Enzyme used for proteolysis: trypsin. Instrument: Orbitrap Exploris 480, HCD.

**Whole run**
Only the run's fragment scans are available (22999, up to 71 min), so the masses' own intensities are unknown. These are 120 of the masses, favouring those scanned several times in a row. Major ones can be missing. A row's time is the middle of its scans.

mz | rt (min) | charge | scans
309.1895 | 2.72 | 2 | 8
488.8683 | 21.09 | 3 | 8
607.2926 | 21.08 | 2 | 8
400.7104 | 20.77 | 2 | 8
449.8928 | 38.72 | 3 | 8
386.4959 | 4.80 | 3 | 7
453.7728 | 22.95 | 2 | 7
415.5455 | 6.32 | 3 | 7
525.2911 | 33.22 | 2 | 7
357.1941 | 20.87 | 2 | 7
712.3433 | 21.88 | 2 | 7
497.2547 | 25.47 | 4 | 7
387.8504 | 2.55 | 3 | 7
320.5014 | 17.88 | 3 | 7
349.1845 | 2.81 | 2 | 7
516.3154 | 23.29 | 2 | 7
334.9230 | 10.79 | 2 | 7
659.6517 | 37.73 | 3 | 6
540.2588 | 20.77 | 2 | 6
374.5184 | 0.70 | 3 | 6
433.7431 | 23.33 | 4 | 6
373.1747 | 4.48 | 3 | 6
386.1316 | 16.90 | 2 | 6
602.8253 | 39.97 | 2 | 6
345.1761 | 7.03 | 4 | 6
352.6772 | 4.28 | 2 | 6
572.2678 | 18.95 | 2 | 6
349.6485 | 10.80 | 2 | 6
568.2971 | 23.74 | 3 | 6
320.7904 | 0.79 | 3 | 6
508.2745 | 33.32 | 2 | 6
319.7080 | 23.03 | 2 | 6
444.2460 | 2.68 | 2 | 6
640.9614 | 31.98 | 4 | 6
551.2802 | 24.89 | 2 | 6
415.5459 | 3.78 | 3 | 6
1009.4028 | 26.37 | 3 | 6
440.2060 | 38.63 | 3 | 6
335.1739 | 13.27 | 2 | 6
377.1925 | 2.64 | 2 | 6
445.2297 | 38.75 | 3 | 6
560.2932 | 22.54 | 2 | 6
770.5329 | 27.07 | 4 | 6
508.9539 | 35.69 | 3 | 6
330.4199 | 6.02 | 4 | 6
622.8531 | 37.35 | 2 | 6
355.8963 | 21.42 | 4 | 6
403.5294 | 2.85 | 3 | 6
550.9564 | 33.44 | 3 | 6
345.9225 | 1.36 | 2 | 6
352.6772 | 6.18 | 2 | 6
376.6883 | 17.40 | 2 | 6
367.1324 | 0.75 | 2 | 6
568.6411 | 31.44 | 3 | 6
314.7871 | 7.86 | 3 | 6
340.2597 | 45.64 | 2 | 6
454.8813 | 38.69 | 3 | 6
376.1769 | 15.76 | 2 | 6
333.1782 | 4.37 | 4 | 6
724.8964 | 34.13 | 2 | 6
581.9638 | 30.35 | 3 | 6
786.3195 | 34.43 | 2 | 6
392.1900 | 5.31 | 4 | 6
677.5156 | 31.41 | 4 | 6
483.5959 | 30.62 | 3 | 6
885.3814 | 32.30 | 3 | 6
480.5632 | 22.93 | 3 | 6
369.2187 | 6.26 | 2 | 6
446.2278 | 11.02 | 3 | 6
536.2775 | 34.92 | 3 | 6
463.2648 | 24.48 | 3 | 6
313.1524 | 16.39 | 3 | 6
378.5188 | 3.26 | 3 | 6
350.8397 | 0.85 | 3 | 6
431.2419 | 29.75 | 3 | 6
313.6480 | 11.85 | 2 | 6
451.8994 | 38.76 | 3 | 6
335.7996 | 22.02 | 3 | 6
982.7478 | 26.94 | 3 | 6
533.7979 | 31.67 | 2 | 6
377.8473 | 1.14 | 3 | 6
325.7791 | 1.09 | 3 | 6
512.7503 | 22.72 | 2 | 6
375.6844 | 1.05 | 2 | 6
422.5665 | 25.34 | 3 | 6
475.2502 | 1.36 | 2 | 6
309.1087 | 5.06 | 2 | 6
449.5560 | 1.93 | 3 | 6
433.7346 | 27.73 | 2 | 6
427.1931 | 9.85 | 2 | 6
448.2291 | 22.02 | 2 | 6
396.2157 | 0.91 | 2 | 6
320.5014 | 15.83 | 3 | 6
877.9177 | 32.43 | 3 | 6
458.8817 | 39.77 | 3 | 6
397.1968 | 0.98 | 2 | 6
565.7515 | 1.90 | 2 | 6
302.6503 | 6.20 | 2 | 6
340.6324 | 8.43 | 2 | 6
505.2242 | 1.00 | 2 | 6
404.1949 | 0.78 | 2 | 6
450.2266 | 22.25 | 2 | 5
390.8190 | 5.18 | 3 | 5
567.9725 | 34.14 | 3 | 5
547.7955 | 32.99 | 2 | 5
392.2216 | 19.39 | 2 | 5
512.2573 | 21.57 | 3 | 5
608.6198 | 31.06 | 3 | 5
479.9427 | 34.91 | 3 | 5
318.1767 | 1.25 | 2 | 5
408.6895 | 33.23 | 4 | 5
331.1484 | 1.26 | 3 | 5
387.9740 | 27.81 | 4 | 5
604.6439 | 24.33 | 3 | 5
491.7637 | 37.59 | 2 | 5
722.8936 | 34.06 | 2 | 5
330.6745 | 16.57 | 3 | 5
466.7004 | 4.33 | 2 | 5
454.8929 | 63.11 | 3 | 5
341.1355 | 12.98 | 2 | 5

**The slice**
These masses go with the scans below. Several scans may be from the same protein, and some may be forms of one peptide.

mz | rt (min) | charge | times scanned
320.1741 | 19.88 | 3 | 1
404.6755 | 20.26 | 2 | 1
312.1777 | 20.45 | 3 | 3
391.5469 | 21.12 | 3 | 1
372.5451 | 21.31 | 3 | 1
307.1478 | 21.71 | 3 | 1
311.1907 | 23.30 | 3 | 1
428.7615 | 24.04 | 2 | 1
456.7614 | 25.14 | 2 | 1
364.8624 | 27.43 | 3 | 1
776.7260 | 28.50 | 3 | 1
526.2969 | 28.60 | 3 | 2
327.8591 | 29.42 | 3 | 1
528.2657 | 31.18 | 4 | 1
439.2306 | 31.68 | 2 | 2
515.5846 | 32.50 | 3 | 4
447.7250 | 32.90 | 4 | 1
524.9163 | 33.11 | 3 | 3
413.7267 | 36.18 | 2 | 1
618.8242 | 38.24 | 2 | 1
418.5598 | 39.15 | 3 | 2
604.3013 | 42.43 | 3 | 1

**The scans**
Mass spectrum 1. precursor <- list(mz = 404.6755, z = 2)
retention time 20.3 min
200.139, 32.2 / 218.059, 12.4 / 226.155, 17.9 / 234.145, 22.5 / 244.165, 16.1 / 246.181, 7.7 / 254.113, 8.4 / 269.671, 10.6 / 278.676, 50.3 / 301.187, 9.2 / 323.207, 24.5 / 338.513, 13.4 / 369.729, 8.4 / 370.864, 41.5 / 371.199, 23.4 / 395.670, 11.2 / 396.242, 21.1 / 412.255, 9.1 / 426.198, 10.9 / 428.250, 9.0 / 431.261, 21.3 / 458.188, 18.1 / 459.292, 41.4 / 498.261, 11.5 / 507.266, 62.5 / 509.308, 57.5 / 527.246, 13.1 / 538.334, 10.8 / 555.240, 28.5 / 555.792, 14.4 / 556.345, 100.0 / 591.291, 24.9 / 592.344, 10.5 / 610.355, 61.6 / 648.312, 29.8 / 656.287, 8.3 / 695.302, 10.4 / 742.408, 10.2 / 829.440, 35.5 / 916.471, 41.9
Peak annotations: 218.059: b2, 246.181: y2, 395.670: prec-H2O^2, 431.261: y5, 591.291: y6, 648.312: y7
Matches:
- C[Carbamidomethyl]GC[Carbamidomethyl]GGAVK (prob. 90%)

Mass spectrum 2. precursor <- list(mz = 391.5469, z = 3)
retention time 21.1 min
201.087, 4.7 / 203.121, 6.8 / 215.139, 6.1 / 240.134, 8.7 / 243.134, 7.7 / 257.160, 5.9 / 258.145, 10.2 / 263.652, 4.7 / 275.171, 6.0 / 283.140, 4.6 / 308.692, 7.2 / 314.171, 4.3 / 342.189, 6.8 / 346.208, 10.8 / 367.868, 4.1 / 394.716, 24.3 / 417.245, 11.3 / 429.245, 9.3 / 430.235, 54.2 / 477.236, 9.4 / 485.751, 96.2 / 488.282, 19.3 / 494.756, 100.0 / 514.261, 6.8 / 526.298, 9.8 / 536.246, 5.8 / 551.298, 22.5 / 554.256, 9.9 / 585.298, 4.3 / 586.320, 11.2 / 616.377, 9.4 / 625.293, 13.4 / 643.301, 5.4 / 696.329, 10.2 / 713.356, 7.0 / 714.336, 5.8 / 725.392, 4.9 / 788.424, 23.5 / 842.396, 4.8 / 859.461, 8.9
Peak annotations: 201.087: EA internal, 215.139: IE-CO internal, 243.134: IE internal, 257.160: y2-H2O, 258.145: y2-NH3, 275.171: y2, 308.692: y6^2, 314.171: b3, 346.208: y3, 367.868: y11^3, 394.716: y8^2, 417.245: y4, 430.235: y9^2, 485.751: y10-H2O^2, 488.282: y5, 494.756: y10^2, 551.298: y11^2, 616.377: y6, 788.424: y8, 859.461: y9
Matches:
- AIEAGDKAAAQK (prob. 99%)

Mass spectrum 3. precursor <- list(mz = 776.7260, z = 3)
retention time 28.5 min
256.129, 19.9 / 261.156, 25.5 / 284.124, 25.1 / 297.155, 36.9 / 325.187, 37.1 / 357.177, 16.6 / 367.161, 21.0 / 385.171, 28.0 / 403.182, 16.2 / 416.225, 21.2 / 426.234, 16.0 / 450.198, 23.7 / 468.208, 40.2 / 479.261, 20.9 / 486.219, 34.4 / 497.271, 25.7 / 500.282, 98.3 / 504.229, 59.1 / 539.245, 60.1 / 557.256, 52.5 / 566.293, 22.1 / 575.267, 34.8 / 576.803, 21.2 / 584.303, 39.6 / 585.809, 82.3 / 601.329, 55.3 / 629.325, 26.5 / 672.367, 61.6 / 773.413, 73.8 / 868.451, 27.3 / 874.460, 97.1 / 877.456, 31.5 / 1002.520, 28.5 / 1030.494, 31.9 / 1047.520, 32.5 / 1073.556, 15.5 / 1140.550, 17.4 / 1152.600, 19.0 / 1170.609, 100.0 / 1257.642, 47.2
Peak annotations: 256.129: ASP internal, 261.156: y3, 284.124: b3-H2O, 297.155: PAQ internal, 325.187: PVQ internal, 357.177: TASP internal, 385.171: b4-H2O, 403.182: b4, 426.234: PVQT internal, 486.219: b5-H2O, 497.271: PVQTA internal, 500.282: y6, 504.229: b5, 557.256: b6-H2O, 575.267: b6, 576.803: y13-H2O^2, 584.303: y7-NH3, 585.809: y13^2, 601.329: y7, 629.325: y14^2, 672.367: y8, 773.413: y9, 868.451: y19-H2O^2, 874.460: y10, 877.456: y19^2, 1002.520: y11, 1073.556: y12, 1140.550: b12-H2O, 1152.600: y13-H2O, 1170.609: y13, 1257.642: y14
Matches:
- ETATTAPVQTASPAQTTATPAAGGK (prob. 99%)

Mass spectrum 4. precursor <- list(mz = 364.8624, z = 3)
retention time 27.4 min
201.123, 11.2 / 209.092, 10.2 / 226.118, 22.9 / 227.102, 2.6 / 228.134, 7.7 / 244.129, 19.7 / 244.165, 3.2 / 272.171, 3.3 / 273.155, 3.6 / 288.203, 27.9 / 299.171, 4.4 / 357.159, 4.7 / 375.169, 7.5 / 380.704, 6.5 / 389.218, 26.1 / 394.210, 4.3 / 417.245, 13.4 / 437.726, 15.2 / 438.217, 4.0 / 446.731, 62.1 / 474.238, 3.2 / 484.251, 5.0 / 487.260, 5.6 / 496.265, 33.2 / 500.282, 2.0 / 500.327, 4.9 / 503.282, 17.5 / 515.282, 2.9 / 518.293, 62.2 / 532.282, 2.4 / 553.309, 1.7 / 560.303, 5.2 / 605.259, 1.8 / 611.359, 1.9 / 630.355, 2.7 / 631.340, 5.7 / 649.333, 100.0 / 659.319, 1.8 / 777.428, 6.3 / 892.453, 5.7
Peak annotations: 201.123: b2, 244.129: DK internal, 288.203: y2, 375.169: DKM internal, 380.704: y6-NH3^2, 389.218: y6^2, 417.245: y3, 437.726: y7-H2O^2, 438.217: y7-NH3^2, 446.731: y7^2, 474.238: VDKM internal, 487.260: y8-H2O^2, 496.265: y8^2, 500.282: y4-H2O, 518.293: y4, 649.333: y5, 777.428: y6, 892.453: y7
Matches:
- TVDKMTELR (prob. 99%)

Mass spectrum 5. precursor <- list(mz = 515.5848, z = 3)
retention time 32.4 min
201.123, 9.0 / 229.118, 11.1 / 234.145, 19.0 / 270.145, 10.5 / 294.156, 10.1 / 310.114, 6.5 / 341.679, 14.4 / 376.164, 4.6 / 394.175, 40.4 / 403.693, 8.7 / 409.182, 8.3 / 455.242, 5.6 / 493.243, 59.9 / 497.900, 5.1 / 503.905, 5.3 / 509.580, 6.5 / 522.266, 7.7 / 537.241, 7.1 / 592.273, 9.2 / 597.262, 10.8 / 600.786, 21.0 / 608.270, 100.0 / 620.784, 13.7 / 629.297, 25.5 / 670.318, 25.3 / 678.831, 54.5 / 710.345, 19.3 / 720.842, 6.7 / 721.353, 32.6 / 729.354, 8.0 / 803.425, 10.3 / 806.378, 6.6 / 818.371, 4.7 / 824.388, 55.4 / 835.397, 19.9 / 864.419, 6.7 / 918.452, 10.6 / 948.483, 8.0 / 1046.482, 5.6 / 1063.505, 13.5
Peak annotations: 201.123: TV internal, 229.118: DL internal, 234.145: y2, 270.145: b3-H2O, 294.156: VGH internal, 310.114: GHD internal, 376.164: y3-H2O, 394.175: y3, 403.693: b8-H2O^2, 409.182: VGHD internal, 493.243: y4, 509.580: prec-H2O^3, 592.273: y10-NH3^2, 597.262: b6, 600.786: y10^2, 608.270: y5, 620.784: y11-NH3^2, 629.297: y11^2, 670.318: y12-NH3^2, 678.831: y12^2, 710.345: b7, 720.842: y13-NH3^2, 721.353: y6, 729.354: y13^2, 806.378: b8-H2O, 818.371: y7-NH3, 824.388: b8, 835.397: y7, 948.483: y8, 1046.482: y9-NH3, 1063.505: y9
Matches:
- STVGHDLNLDVC[Carbamidomethyl]SK (prob. 99%)

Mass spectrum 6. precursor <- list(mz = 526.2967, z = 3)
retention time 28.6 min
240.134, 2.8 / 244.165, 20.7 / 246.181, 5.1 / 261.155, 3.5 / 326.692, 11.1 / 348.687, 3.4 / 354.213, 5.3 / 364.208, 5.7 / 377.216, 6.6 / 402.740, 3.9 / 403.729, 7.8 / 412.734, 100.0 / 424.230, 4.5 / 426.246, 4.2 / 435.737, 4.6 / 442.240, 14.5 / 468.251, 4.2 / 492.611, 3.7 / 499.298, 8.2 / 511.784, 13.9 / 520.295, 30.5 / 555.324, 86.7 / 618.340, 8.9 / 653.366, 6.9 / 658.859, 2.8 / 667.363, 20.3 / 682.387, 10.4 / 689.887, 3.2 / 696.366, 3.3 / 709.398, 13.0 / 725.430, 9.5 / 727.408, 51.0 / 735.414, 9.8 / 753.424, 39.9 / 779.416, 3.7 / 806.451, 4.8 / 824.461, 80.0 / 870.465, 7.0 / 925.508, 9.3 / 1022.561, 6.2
Peak annotations: nothing assigned
Matches: unassigned

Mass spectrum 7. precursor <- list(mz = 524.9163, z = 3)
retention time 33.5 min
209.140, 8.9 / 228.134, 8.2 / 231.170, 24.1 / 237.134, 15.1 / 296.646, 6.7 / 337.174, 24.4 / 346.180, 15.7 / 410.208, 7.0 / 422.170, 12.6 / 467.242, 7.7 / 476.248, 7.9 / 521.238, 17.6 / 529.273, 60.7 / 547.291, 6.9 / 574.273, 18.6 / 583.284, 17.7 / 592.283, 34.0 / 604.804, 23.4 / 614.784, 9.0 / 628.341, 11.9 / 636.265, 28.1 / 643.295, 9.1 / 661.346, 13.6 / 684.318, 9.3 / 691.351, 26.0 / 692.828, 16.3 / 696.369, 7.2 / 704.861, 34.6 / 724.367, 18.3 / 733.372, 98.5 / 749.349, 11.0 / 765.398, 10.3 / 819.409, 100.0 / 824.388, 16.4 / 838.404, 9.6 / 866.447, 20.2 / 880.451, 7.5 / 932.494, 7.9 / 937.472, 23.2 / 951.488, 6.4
Compared with scan 5, the neutral mass is about 27.99 Da heavier. Shared peaks include scan 5's b8. Shifted by that mass, divided by the ion's charge: scan 5's y3 to 422.170, y4 to 521.238, y5 to 636.265, y6 to 749.349, y10^2 to 614.784.
Peak annotations: 422.170: y3, 521.238: y4, 614.784: y10^2, 636.265: y5, 643.295: y11^2, 684.318: y12-NH3^2, 692.828: y12^2, 749.349: y6, 824.388: b8, 937.472: b9
Matches:
- STVGHDLNLDVC[Carbamidomethyl]S[Formyl]K (prob. 90%)

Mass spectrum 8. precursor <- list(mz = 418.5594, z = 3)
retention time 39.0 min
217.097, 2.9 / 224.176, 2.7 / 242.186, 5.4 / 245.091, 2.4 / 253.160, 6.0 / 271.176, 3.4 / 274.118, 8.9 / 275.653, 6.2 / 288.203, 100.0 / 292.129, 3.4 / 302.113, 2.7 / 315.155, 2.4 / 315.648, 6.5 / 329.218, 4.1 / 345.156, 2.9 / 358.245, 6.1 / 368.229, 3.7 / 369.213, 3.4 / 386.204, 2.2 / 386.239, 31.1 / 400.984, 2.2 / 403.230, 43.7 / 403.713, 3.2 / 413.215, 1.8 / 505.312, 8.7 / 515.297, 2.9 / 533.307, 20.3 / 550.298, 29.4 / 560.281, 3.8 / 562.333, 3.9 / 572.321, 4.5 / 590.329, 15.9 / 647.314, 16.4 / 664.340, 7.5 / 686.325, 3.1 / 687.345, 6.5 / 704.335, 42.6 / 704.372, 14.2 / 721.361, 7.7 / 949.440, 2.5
Peak annotations: 224.176: b2-H2O, 242.186: b2, 271.176: y2-NH3, 274.118: SGF-H2O internal, 275.653: y4^2, 288.203: y2, 292.129: SGF internal, 329.218: b3, 358.245: a4, 368.229: b4-H2O, 369.213: b4-NH3, 386.204: y3-NH3, 386.239: b4, 403.230: y3, 505.312: a5, 515.297: b5-H2O, 533.307: b5, 550.298: y4, 562.333: a6, 572.321: b6-H2O, 590.329: b6, 647.314: y5-NH3, 664.340: y5, 687.345: b7-NH3, 704.335: y6-NH3, 704.372: b7, 721.361: y6, 949.440: b9-NH3
Matches:
- KLSGFGNFDLR (prob. 99%)

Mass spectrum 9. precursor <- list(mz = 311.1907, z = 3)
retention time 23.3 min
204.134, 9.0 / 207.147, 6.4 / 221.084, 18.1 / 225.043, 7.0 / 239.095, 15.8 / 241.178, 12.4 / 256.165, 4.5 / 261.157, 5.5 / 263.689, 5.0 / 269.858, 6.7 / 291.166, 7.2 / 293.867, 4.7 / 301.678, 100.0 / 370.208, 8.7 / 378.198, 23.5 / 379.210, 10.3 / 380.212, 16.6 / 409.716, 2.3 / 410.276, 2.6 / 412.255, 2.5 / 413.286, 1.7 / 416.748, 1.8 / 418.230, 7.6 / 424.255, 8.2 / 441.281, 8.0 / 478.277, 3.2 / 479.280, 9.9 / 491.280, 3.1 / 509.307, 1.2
Peak annotations: 204.134: y2, 291.166: y3, 378.198: y4, 413.286: a4, 416.748: y8^2, 424.255: b4-NH3, 441.281: b4, 491.280: y5
Matches:
- VKNVLSSGK (prob. 99%)

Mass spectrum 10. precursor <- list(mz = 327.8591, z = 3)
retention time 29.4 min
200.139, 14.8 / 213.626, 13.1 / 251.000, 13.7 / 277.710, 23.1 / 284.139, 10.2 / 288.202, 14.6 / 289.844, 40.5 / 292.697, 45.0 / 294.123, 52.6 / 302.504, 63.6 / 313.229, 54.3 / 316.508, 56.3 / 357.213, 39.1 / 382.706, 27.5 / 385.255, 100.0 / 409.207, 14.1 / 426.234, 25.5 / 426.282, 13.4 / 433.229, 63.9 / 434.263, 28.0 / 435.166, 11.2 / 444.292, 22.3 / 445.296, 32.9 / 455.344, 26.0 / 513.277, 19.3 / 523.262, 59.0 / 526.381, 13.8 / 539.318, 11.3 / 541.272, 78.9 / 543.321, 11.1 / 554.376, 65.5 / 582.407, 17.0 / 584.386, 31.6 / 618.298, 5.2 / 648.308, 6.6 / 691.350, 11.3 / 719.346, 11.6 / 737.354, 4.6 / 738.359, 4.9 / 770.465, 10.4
Peak annotations: 288.202: y2, 289.844: y7^3, 292.697: y5^2, 385.255: y3, 434.263: y7^2, 584.386: y5, 770.465: y6
Matches:
- NPWAKPLR (prob. 99%)

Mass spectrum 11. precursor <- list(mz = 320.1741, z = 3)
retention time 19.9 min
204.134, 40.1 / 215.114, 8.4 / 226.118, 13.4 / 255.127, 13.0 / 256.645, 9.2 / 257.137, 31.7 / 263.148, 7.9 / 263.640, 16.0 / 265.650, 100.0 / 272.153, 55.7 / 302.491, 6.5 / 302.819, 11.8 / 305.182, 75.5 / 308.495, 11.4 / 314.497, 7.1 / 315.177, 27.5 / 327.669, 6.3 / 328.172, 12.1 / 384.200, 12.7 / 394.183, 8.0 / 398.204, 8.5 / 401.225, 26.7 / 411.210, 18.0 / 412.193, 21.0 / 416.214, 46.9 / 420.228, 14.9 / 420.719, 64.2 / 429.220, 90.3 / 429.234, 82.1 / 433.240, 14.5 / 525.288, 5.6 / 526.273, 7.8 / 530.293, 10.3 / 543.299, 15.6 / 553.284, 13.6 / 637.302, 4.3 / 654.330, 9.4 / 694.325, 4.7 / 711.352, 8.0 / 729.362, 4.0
Peak annotations: 204.134: y2, 215.114: b4^2, 226.118: PQ internal, 255.127: b5-NH3^2, 256.645: y5-H2O^2, 257.137: y5-NH3^2, 263.640: b5^2, 265.650: y5^2, 305.182: y3, 314.497: prec-NH3^3, 315.177: b3, 327.669: b6^2, 328.172: GRN internal, 401.225: a4, 411.210: b4-H2O, 412.193: b4-NH3, 416.214: y4-NH3, 420.228: y8-H2O^2, 420.719: y8-NH3^2, 429.220: b4, 429.234: y8^2, 433.240: y4, 526.273: b5, 530.293: y5, 637.302: b6-NH3, 654.330: b6
Matches:
- TGRNPQTGK (prob. 99%)

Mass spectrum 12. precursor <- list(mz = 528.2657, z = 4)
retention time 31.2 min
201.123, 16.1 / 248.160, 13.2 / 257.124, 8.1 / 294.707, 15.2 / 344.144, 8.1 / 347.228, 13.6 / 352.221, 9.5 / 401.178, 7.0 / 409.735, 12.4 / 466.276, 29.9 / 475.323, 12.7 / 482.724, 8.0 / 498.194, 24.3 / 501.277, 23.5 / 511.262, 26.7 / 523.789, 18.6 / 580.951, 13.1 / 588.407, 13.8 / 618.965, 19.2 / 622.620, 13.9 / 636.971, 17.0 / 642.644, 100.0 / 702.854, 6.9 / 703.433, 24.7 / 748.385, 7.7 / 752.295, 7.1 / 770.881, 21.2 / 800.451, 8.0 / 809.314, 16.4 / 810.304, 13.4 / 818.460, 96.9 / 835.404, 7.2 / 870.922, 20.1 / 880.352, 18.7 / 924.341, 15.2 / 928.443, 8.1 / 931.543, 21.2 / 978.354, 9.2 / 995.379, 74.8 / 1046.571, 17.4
Peak annotations: 201.123: VT internal, 248.160: y2, 257.124: ANA internal, 294.707: y5^2, 344.144: DID internal, 347.228: y3, 352.221: y6^2, 409.735: y7^2, 466.276: y8^2, 475.323: y4, 523.789: y9^2, 580.951: y16^3, 588.407: y5, 618.965: y17^3, 642.644: y18^3, 703.433: y6, 770.881: y14^2, 800.451: y7-H2O, 818.460: y7, 835.404: y15^2, 870.922: y16^2, 931.543: y8, 1046.571: y9
Matches:
- AIANAEHNDGADIDDLKVTK (prob. 99%)

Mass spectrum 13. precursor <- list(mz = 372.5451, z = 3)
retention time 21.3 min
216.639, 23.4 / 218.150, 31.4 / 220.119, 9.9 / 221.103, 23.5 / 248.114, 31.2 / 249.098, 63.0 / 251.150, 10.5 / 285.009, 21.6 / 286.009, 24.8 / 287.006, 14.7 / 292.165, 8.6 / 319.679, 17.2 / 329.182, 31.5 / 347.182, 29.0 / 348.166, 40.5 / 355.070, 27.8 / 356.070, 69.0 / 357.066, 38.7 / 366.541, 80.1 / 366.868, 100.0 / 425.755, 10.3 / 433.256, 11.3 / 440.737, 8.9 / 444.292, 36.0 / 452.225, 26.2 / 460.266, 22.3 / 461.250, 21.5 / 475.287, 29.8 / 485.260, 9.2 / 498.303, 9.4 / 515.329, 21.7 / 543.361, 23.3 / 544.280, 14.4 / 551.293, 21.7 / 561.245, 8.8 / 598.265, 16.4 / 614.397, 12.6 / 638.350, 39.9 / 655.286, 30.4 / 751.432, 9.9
Peak annotations: 218.150: y2, 248.114: b2-H2O, 249.098: b2-NH3, 251.150: y6^3, 292.165: YK internal, 319.679: y5^2, 329.182: y3-H2O, 347.182: b3-H2O, 348.166: b3-NH3, 366.541: prec-H2O^3, 366.868: prec-NH3^3, 425.755: y7^2, 440.737: b7-H2O^2, 460.266: b4-H2O, 461.250: b4-NH3, 475.287: y4, 485.260: b8^2, 638.350: y5, 751.432: y6
Matches:
- QHVIYKEAK (prob. 99%)

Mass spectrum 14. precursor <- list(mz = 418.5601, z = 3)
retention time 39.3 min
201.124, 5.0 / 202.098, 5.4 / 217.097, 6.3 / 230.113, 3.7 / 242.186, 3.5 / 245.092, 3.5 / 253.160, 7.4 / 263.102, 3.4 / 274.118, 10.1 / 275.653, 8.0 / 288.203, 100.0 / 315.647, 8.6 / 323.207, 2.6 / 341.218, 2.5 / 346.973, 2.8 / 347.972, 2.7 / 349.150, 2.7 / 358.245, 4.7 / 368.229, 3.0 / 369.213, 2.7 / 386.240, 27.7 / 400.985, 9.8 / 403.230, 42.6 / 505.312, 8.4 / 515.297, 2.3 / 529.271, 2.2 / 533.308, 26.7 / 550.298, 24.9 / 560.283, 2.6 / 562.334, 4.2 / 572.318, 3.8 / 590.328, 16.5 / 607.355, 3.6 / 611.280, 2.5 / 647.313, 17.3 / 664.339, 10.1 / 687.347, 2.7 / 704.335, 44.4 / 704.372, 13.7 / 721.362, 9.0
The same precursor as scan 8 and at about the same time. Shared peaks include that scan's b6, b7, y2, y3, y4, y4^2, y5 and y6.
Peak annotations: 201.124: LS internal, 242.186: b2, 263.102: FD internal, 275.653: y4^2, 288.203: y2, 349.150: SGFG internal, 358.245: a4, 368.229: b4-H2O, 369.213: b4-NH3, 386.240: b4, 403.230: y3, 505.312: a5, 515.297: b5-H2O, 533.308: b5, 550.298: y4, 562.334: a6, 572.318: b6-H2O, 590.328: b6, 647.313: y5-NH3, 664.339: y5, 687.347: b7-NH3, 704.335: y6-NH3, 704.372: b7, 721.362: y6
Matches:
- KLSGFGNFDLR (prob. 99%)

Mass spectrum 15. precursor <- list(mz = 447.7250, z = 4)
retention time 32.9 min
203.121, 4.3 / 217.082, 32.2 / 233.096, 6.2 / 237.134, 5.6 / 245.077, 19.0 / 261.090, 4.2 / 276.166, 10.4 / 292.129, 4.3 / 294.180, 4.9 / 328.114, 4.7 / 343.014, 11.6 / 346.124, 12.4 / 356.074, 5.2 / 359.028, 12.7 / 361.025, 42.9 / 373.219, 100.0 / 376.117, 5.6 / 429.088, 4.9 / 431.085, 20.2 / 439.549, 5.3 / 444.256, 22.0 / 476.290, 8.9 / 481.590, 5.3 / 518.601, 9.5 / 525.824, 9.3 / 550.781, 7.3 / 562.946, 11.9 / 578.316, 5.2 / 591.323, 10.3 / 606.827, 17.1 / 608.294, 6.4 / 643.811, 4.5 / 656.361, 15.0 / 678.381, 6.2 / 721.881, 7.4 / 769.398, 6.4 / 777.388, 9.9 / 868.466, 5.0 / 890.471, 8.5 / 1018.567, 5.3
Peak annotations: 217.082: b2, 233.096: EM-CO internal, 245.077: DE internal, 261.090: EM internal, 276.166: y2, 328.114: b3-H2O, 346.124: b3, 373.219: y3, 376.117: DEM internal, 444.256: y4, 481.590: y13^3, 562.946: y15^3, 578.316: y10^2, 591.323: y5, 606.827: y11^2, 656.361: y12^2, 721.881: y13^2, 777.388: y7, 890.471: y8, 1018.567: y9
Matches:
- TDEMVGHKLGEFAPTR (prob. 99%)

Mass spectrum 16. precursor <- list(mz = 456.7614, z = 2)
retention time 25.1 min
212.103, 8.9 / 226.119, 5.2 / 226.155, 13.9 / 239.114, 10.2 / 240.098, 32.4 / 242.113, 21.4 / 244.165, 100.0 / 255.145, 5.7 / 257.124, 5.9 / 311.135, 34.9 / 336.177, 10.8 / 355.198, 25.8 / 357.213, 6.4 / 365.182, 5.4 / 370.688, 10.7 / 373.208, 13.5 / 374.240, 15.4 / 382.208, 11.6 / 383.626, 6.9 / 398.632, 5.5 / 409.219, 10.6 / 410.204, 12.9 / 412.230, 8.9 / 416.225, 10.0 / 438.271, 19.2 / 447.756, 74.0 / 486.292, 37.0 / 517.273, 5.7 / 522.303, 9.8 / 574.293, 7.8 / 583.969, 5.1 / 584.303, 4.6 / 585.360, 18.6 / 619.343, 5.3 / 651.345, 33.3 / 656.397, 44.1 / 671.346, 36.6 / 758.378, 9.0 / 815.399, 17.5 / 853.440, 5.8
Peak annotations: 226.155: y2-H2O, 239.114: b2-H2O, 240.098: b2-NH3, 244.165: y2, 257.124: b2, 311.135: b3-NH3, 355.198: y3-H2O, 373.208: y3, 409.219: b4-H2O, 410.204: b4-NH3, 447.756: prec-H2O^2, 486.292: y4, 522.303: b5-H2O, 585.360: y5, 651.345: b6-H2O, 656.397: y6
Matches:
- QQAVIEPK (prob. 99%)

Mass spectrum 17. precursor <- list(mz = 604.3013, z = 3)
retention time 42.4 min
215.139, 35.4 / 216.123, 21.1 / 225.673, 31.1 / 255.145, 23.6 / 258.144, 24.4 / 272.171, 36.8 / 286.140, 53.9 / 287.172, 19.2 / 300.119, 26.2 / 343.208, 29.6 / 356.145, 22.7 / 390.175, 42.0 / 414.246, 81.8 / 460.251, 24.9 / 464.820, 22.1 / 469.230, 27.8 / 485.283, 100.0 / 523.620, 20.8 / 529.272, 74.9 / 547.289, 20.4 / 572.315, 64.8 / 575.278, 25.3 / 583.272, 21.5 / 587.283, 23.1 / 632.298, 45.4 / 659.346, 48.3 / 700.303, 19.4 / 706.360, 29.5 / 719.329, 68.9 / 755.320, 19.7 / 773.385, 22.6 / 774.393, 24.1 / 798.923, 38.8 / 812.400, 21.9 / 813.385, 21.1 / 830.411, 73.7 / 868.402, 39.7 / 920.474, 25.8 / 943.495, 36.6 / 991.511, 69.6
Peak annotations: 255.145: y2-NH3, 258.144: a3, 272.171: y2, 286.140: b3, 343.208: y3, 356.145: PEE internal, 414.246: y4, 469.230: PEEL internal, 485.283: y5, 572.315: y6, 659.346: y7, 706.360: y14^2, 755.320: b7, 773.385: y8, 812.400: y9-H2O, 813.385: y9-NH3, 830.411: y9, 868.402: b8, 943.495: y10
Matches:
- DGINPEELLGNSSAAAPR (prob. 99%)

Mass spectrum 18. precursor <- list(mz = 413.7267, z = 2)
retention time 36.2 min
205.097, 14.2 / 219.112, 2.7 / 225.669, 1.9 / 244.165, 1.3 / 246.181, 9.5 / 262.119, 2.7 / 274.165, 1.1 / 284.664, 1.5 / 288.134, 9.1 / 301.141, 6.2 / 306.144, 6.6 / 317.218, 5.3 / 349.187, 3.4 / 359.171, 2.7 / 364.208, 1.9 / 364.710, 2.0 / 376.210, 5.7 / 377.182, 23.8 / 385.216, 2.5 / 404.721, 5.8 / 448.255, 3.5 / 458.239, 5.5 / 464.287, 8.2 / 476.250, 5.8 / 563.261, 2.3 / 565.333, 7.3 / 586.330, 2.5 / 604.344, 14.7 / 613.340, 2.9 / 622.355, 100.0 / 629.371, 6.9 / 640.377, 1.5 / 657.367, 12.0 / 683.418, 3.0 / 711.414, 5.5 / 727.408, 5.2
Peak annotations: 205.097: b2, 219.112: FA internal, 246.181: y2, 262.119: b3, 274.165: y5-H2O^2, 288.134: FGT-H2O internal, 306.144: FGT internal, 317.218: y3, 376.210: y7-H2O^2, 377.182: GTFA internal, 385.216: y7^2, 404.721: prec-H2O^2, 464.287: y4, 563.261: b6-H2O, 565.333: y5, 604.344: y6-H2O, 622.355: y6
Matches:
- GFGTFAVK (prob. 99%)

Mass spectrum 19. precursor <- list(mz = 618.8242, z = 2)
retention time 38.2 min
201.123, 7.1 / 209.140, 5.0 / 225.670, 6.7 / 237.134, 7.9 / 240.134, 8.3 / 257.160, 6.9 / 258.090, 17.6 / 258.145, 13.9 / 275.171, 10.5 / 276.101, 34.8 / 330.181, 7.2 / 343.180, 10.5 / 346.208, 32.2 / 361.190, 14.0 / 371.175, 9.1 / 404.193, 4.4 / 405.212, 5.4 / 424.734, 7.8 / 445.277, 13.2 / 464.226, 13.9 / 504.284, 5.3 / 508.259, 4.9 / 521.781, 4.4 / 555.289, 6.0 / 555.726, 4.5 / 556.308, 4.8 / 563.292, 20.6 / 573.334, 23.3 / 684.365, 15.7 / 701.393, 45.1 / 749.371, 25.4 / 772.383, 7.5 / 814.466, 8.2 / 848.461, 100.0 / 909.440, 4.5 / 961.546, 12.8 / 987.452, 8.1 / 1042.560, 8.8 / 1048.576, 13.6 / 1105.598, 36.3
Peak annotations: 201.123: SL internal, 257.160: y2-H2O, 258.090: b3-H2O, 258.145: y2-NH3, 275.171: y2, 276.101: b3, 346.208: y3, 371.175: b4-H2O, 404.193: FQQ internal, 405.212: GSLF internal, 424.734: y7^2, 445.277: y4, 556.308: y5-NH3, 573.334: y5, 684.365: y6-NH3, 701.393: y6, 848.461: y7, 961.546: y8, 1048.576: y9, 1105.598: y10
Matches:
- MGSLFQQVAQK (prob. 99%)

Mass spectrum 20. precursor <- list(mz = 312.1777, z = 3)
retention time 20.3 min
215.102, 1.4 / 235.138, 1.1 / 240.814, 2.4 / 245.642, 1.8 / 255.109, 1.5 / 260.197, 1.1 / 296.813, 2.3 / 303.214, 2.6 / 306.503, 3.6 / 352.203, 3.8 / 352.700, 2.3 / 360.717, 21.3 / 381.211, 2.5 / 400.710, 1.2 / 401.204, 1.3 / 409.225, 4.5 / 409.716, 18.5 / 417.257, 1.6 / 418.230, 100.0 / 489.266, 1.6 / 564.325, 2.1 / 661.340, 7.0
Peak annotations: 215.102: b2, 240.814: y5^3, 303.214: y2, 306.503: prec-NH3^3, 352.203: y5-NH3^2, 360.717: y5^2, 409.225: y6-H2O^2, 409.716: y6-NH3^2, 417.257: y3, 418.230: y6^2, 564.325: y4
Matches:
- VDRFNKR (prob. 99%)

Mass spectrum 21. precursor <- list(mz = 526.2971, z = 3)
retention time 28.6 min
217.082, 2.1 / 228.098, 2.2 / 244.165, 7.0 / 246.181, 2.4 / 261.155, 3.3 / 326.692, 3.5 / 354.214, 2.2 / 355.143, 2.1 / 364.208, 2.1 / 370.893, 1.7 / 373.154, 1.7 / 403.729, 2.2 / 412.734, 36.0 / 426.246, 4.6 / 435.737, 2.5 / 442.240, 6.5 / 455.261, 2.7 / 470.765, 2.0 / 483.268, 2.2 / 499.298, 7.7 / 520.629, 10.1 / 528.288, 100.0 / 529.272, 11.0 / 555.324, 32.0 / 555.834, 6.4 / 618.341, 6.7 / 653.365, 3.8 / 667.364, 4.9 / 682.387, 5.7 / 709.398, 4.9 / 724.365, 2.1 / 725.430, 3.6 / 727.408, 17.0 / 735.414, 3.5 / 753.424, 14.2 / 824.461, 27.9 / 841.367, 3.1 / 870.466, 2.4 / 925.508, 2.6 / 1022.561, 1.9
Peak annotations: nothing assigned
Matches: none found

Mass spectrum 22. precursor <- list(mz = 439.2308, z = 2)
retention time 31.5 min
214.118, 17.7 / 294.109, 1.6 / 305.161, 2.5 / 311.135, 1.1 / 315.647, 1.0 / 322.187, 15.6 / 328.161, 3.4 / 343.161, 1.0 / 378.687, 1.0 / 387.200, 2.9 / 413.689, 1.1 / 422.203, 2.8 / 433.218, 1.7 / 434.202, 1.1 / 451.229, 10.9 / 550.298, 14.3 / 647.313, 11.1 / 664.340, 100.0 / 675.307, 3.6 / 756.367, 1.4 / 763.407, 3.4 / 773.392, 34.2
Peak annotations: 214.118: b2, 305.161: y2-NH3, 311.135: b3-NH3, 322.187: y2, 328.161: b3, 343.161: NVE internal, 433.218: y3-H2O, 434.202: y3-NH3, 451.229: y3, 550.298: y4, 647.313: y5-NH3, 664.340: y5, 763.407: y6
Matches:
- NVNVEFR (prob. 99%)

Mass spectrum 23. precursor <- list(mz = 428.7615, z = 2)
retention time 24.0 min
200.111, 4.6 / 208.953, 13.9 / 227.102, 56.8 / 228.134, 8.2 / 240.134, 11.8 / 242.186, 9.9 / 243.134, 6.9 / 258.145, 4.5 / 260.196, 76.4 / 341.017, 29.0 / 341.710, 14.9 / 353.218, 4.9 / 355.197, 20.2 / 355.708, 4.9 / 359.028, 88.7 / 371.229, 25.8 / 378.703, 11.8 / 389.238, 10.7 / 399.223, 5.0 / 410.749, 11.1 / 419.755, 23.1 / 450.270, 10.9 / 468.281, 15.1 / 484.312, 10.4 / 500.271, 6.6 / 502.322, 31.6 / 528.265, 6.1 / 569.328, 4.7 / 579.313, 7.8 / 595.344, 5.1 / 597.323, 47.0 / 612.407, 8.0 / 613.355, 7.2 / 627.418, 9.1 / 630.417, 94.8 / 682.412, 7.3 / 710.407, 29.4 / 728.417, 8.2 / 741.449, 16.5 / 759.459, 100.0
Peak annotations: 227.102: b2, 240.134: EK-H2O internal, 242.186: y2-H2O, 243.134: LE internal, 258.145: EK internal, 260.196: y2, 355.197: b3, 355.708: b6^2, 371.229: y3-H2O, 389.238: y3, 419.755: prec-H2O^2, 450.270: b4-H2O, 468.281: b4, 484.312: y4-H2O, 500.271: EKLE internal, 502.322: y4, 569.328: a5, 579.313: b5-H2O, 597.323: b5, 612.407: y5-H2O, 630.417: y5, 682.412: a6, 710.407: b6, 741.449: y6-H2O, 759.459: y6
Matches:
- PEKLELK (prob. 99%)

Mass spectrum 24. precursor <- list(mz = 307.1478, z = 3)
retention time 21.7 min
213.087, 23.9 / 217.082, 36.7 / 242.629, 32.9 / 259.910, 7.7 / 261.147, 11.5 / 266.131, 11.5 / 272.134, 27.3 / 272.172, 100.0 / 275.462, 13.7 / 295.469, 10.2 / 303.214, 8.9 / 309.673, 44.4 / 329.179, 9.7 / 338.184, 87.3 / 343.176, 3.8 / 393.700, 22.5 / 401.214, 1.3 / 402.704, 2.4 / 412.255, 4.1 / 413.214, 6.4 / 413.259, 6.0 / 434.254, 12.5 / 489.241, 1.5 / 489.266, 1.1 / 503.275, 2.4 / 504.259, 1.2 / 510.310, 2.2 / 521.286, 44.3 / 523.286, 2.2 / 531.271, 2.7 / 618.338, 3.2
Peak annotations: 217.082: a2, 261.147: y4^2, 303.214: y2, 309.673: y5^2, 329.179: y6-H2O^2, 338.184: y6^2, 393.700: y7-H2O^2, 402.704: y7^2, 434.254: y3, 503.275: y4-H2O, 504.259: y4-NH3, 521.286: y4, 618.338: y5
Matches:
- DEGPSMKR (prob. 99%)

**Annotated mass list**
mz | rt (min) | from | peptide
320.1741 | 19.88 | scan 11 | TGRNPQTGK
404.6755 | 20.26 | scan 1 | C[Carbamidomethyl]GC[Carbamidomethyl]GGAVK
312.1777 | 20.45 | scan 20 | VDRFNKR
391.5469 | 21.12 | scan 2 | AIEAGDKAAAQK
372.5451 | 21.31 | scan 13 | QHVIYKEAK
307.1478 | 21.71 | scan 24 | DEGPSMKR
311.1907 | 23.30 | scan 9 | VKNVLSSGK
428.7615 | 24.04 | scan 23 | PEKLELK
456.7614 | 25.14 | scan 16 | QQAVIEPK
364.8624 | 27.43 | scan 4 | TVDKMTELR
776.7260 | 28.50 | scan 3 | ETATTAPVQTASPAQTTATPAAGGK
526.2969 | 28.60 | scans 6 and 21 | unknown
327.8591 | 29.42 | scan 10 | NPWAKPLR
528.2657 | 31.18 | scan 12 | AIANAEHNDGADIDDLKVTK
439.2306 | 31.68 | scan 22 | NVNVEFR
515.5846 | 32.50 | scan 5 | STVGHDLNLDVC[Carbamidomethyl]SK
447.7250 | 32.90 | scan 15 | TDEMVGHKLGEFAPTR
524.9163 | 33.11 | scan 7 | STVGHDLNLDVC[Carbamidomethyl]S[Formyl]K
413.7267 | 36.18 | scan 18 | GFGTFAVK
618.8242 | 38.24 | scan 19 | MGSLFQQVAQK
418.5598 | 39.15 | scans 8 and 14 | KLSGFGNFDLR
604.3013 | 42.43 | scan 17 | DGINPEELLGNSSAAAPR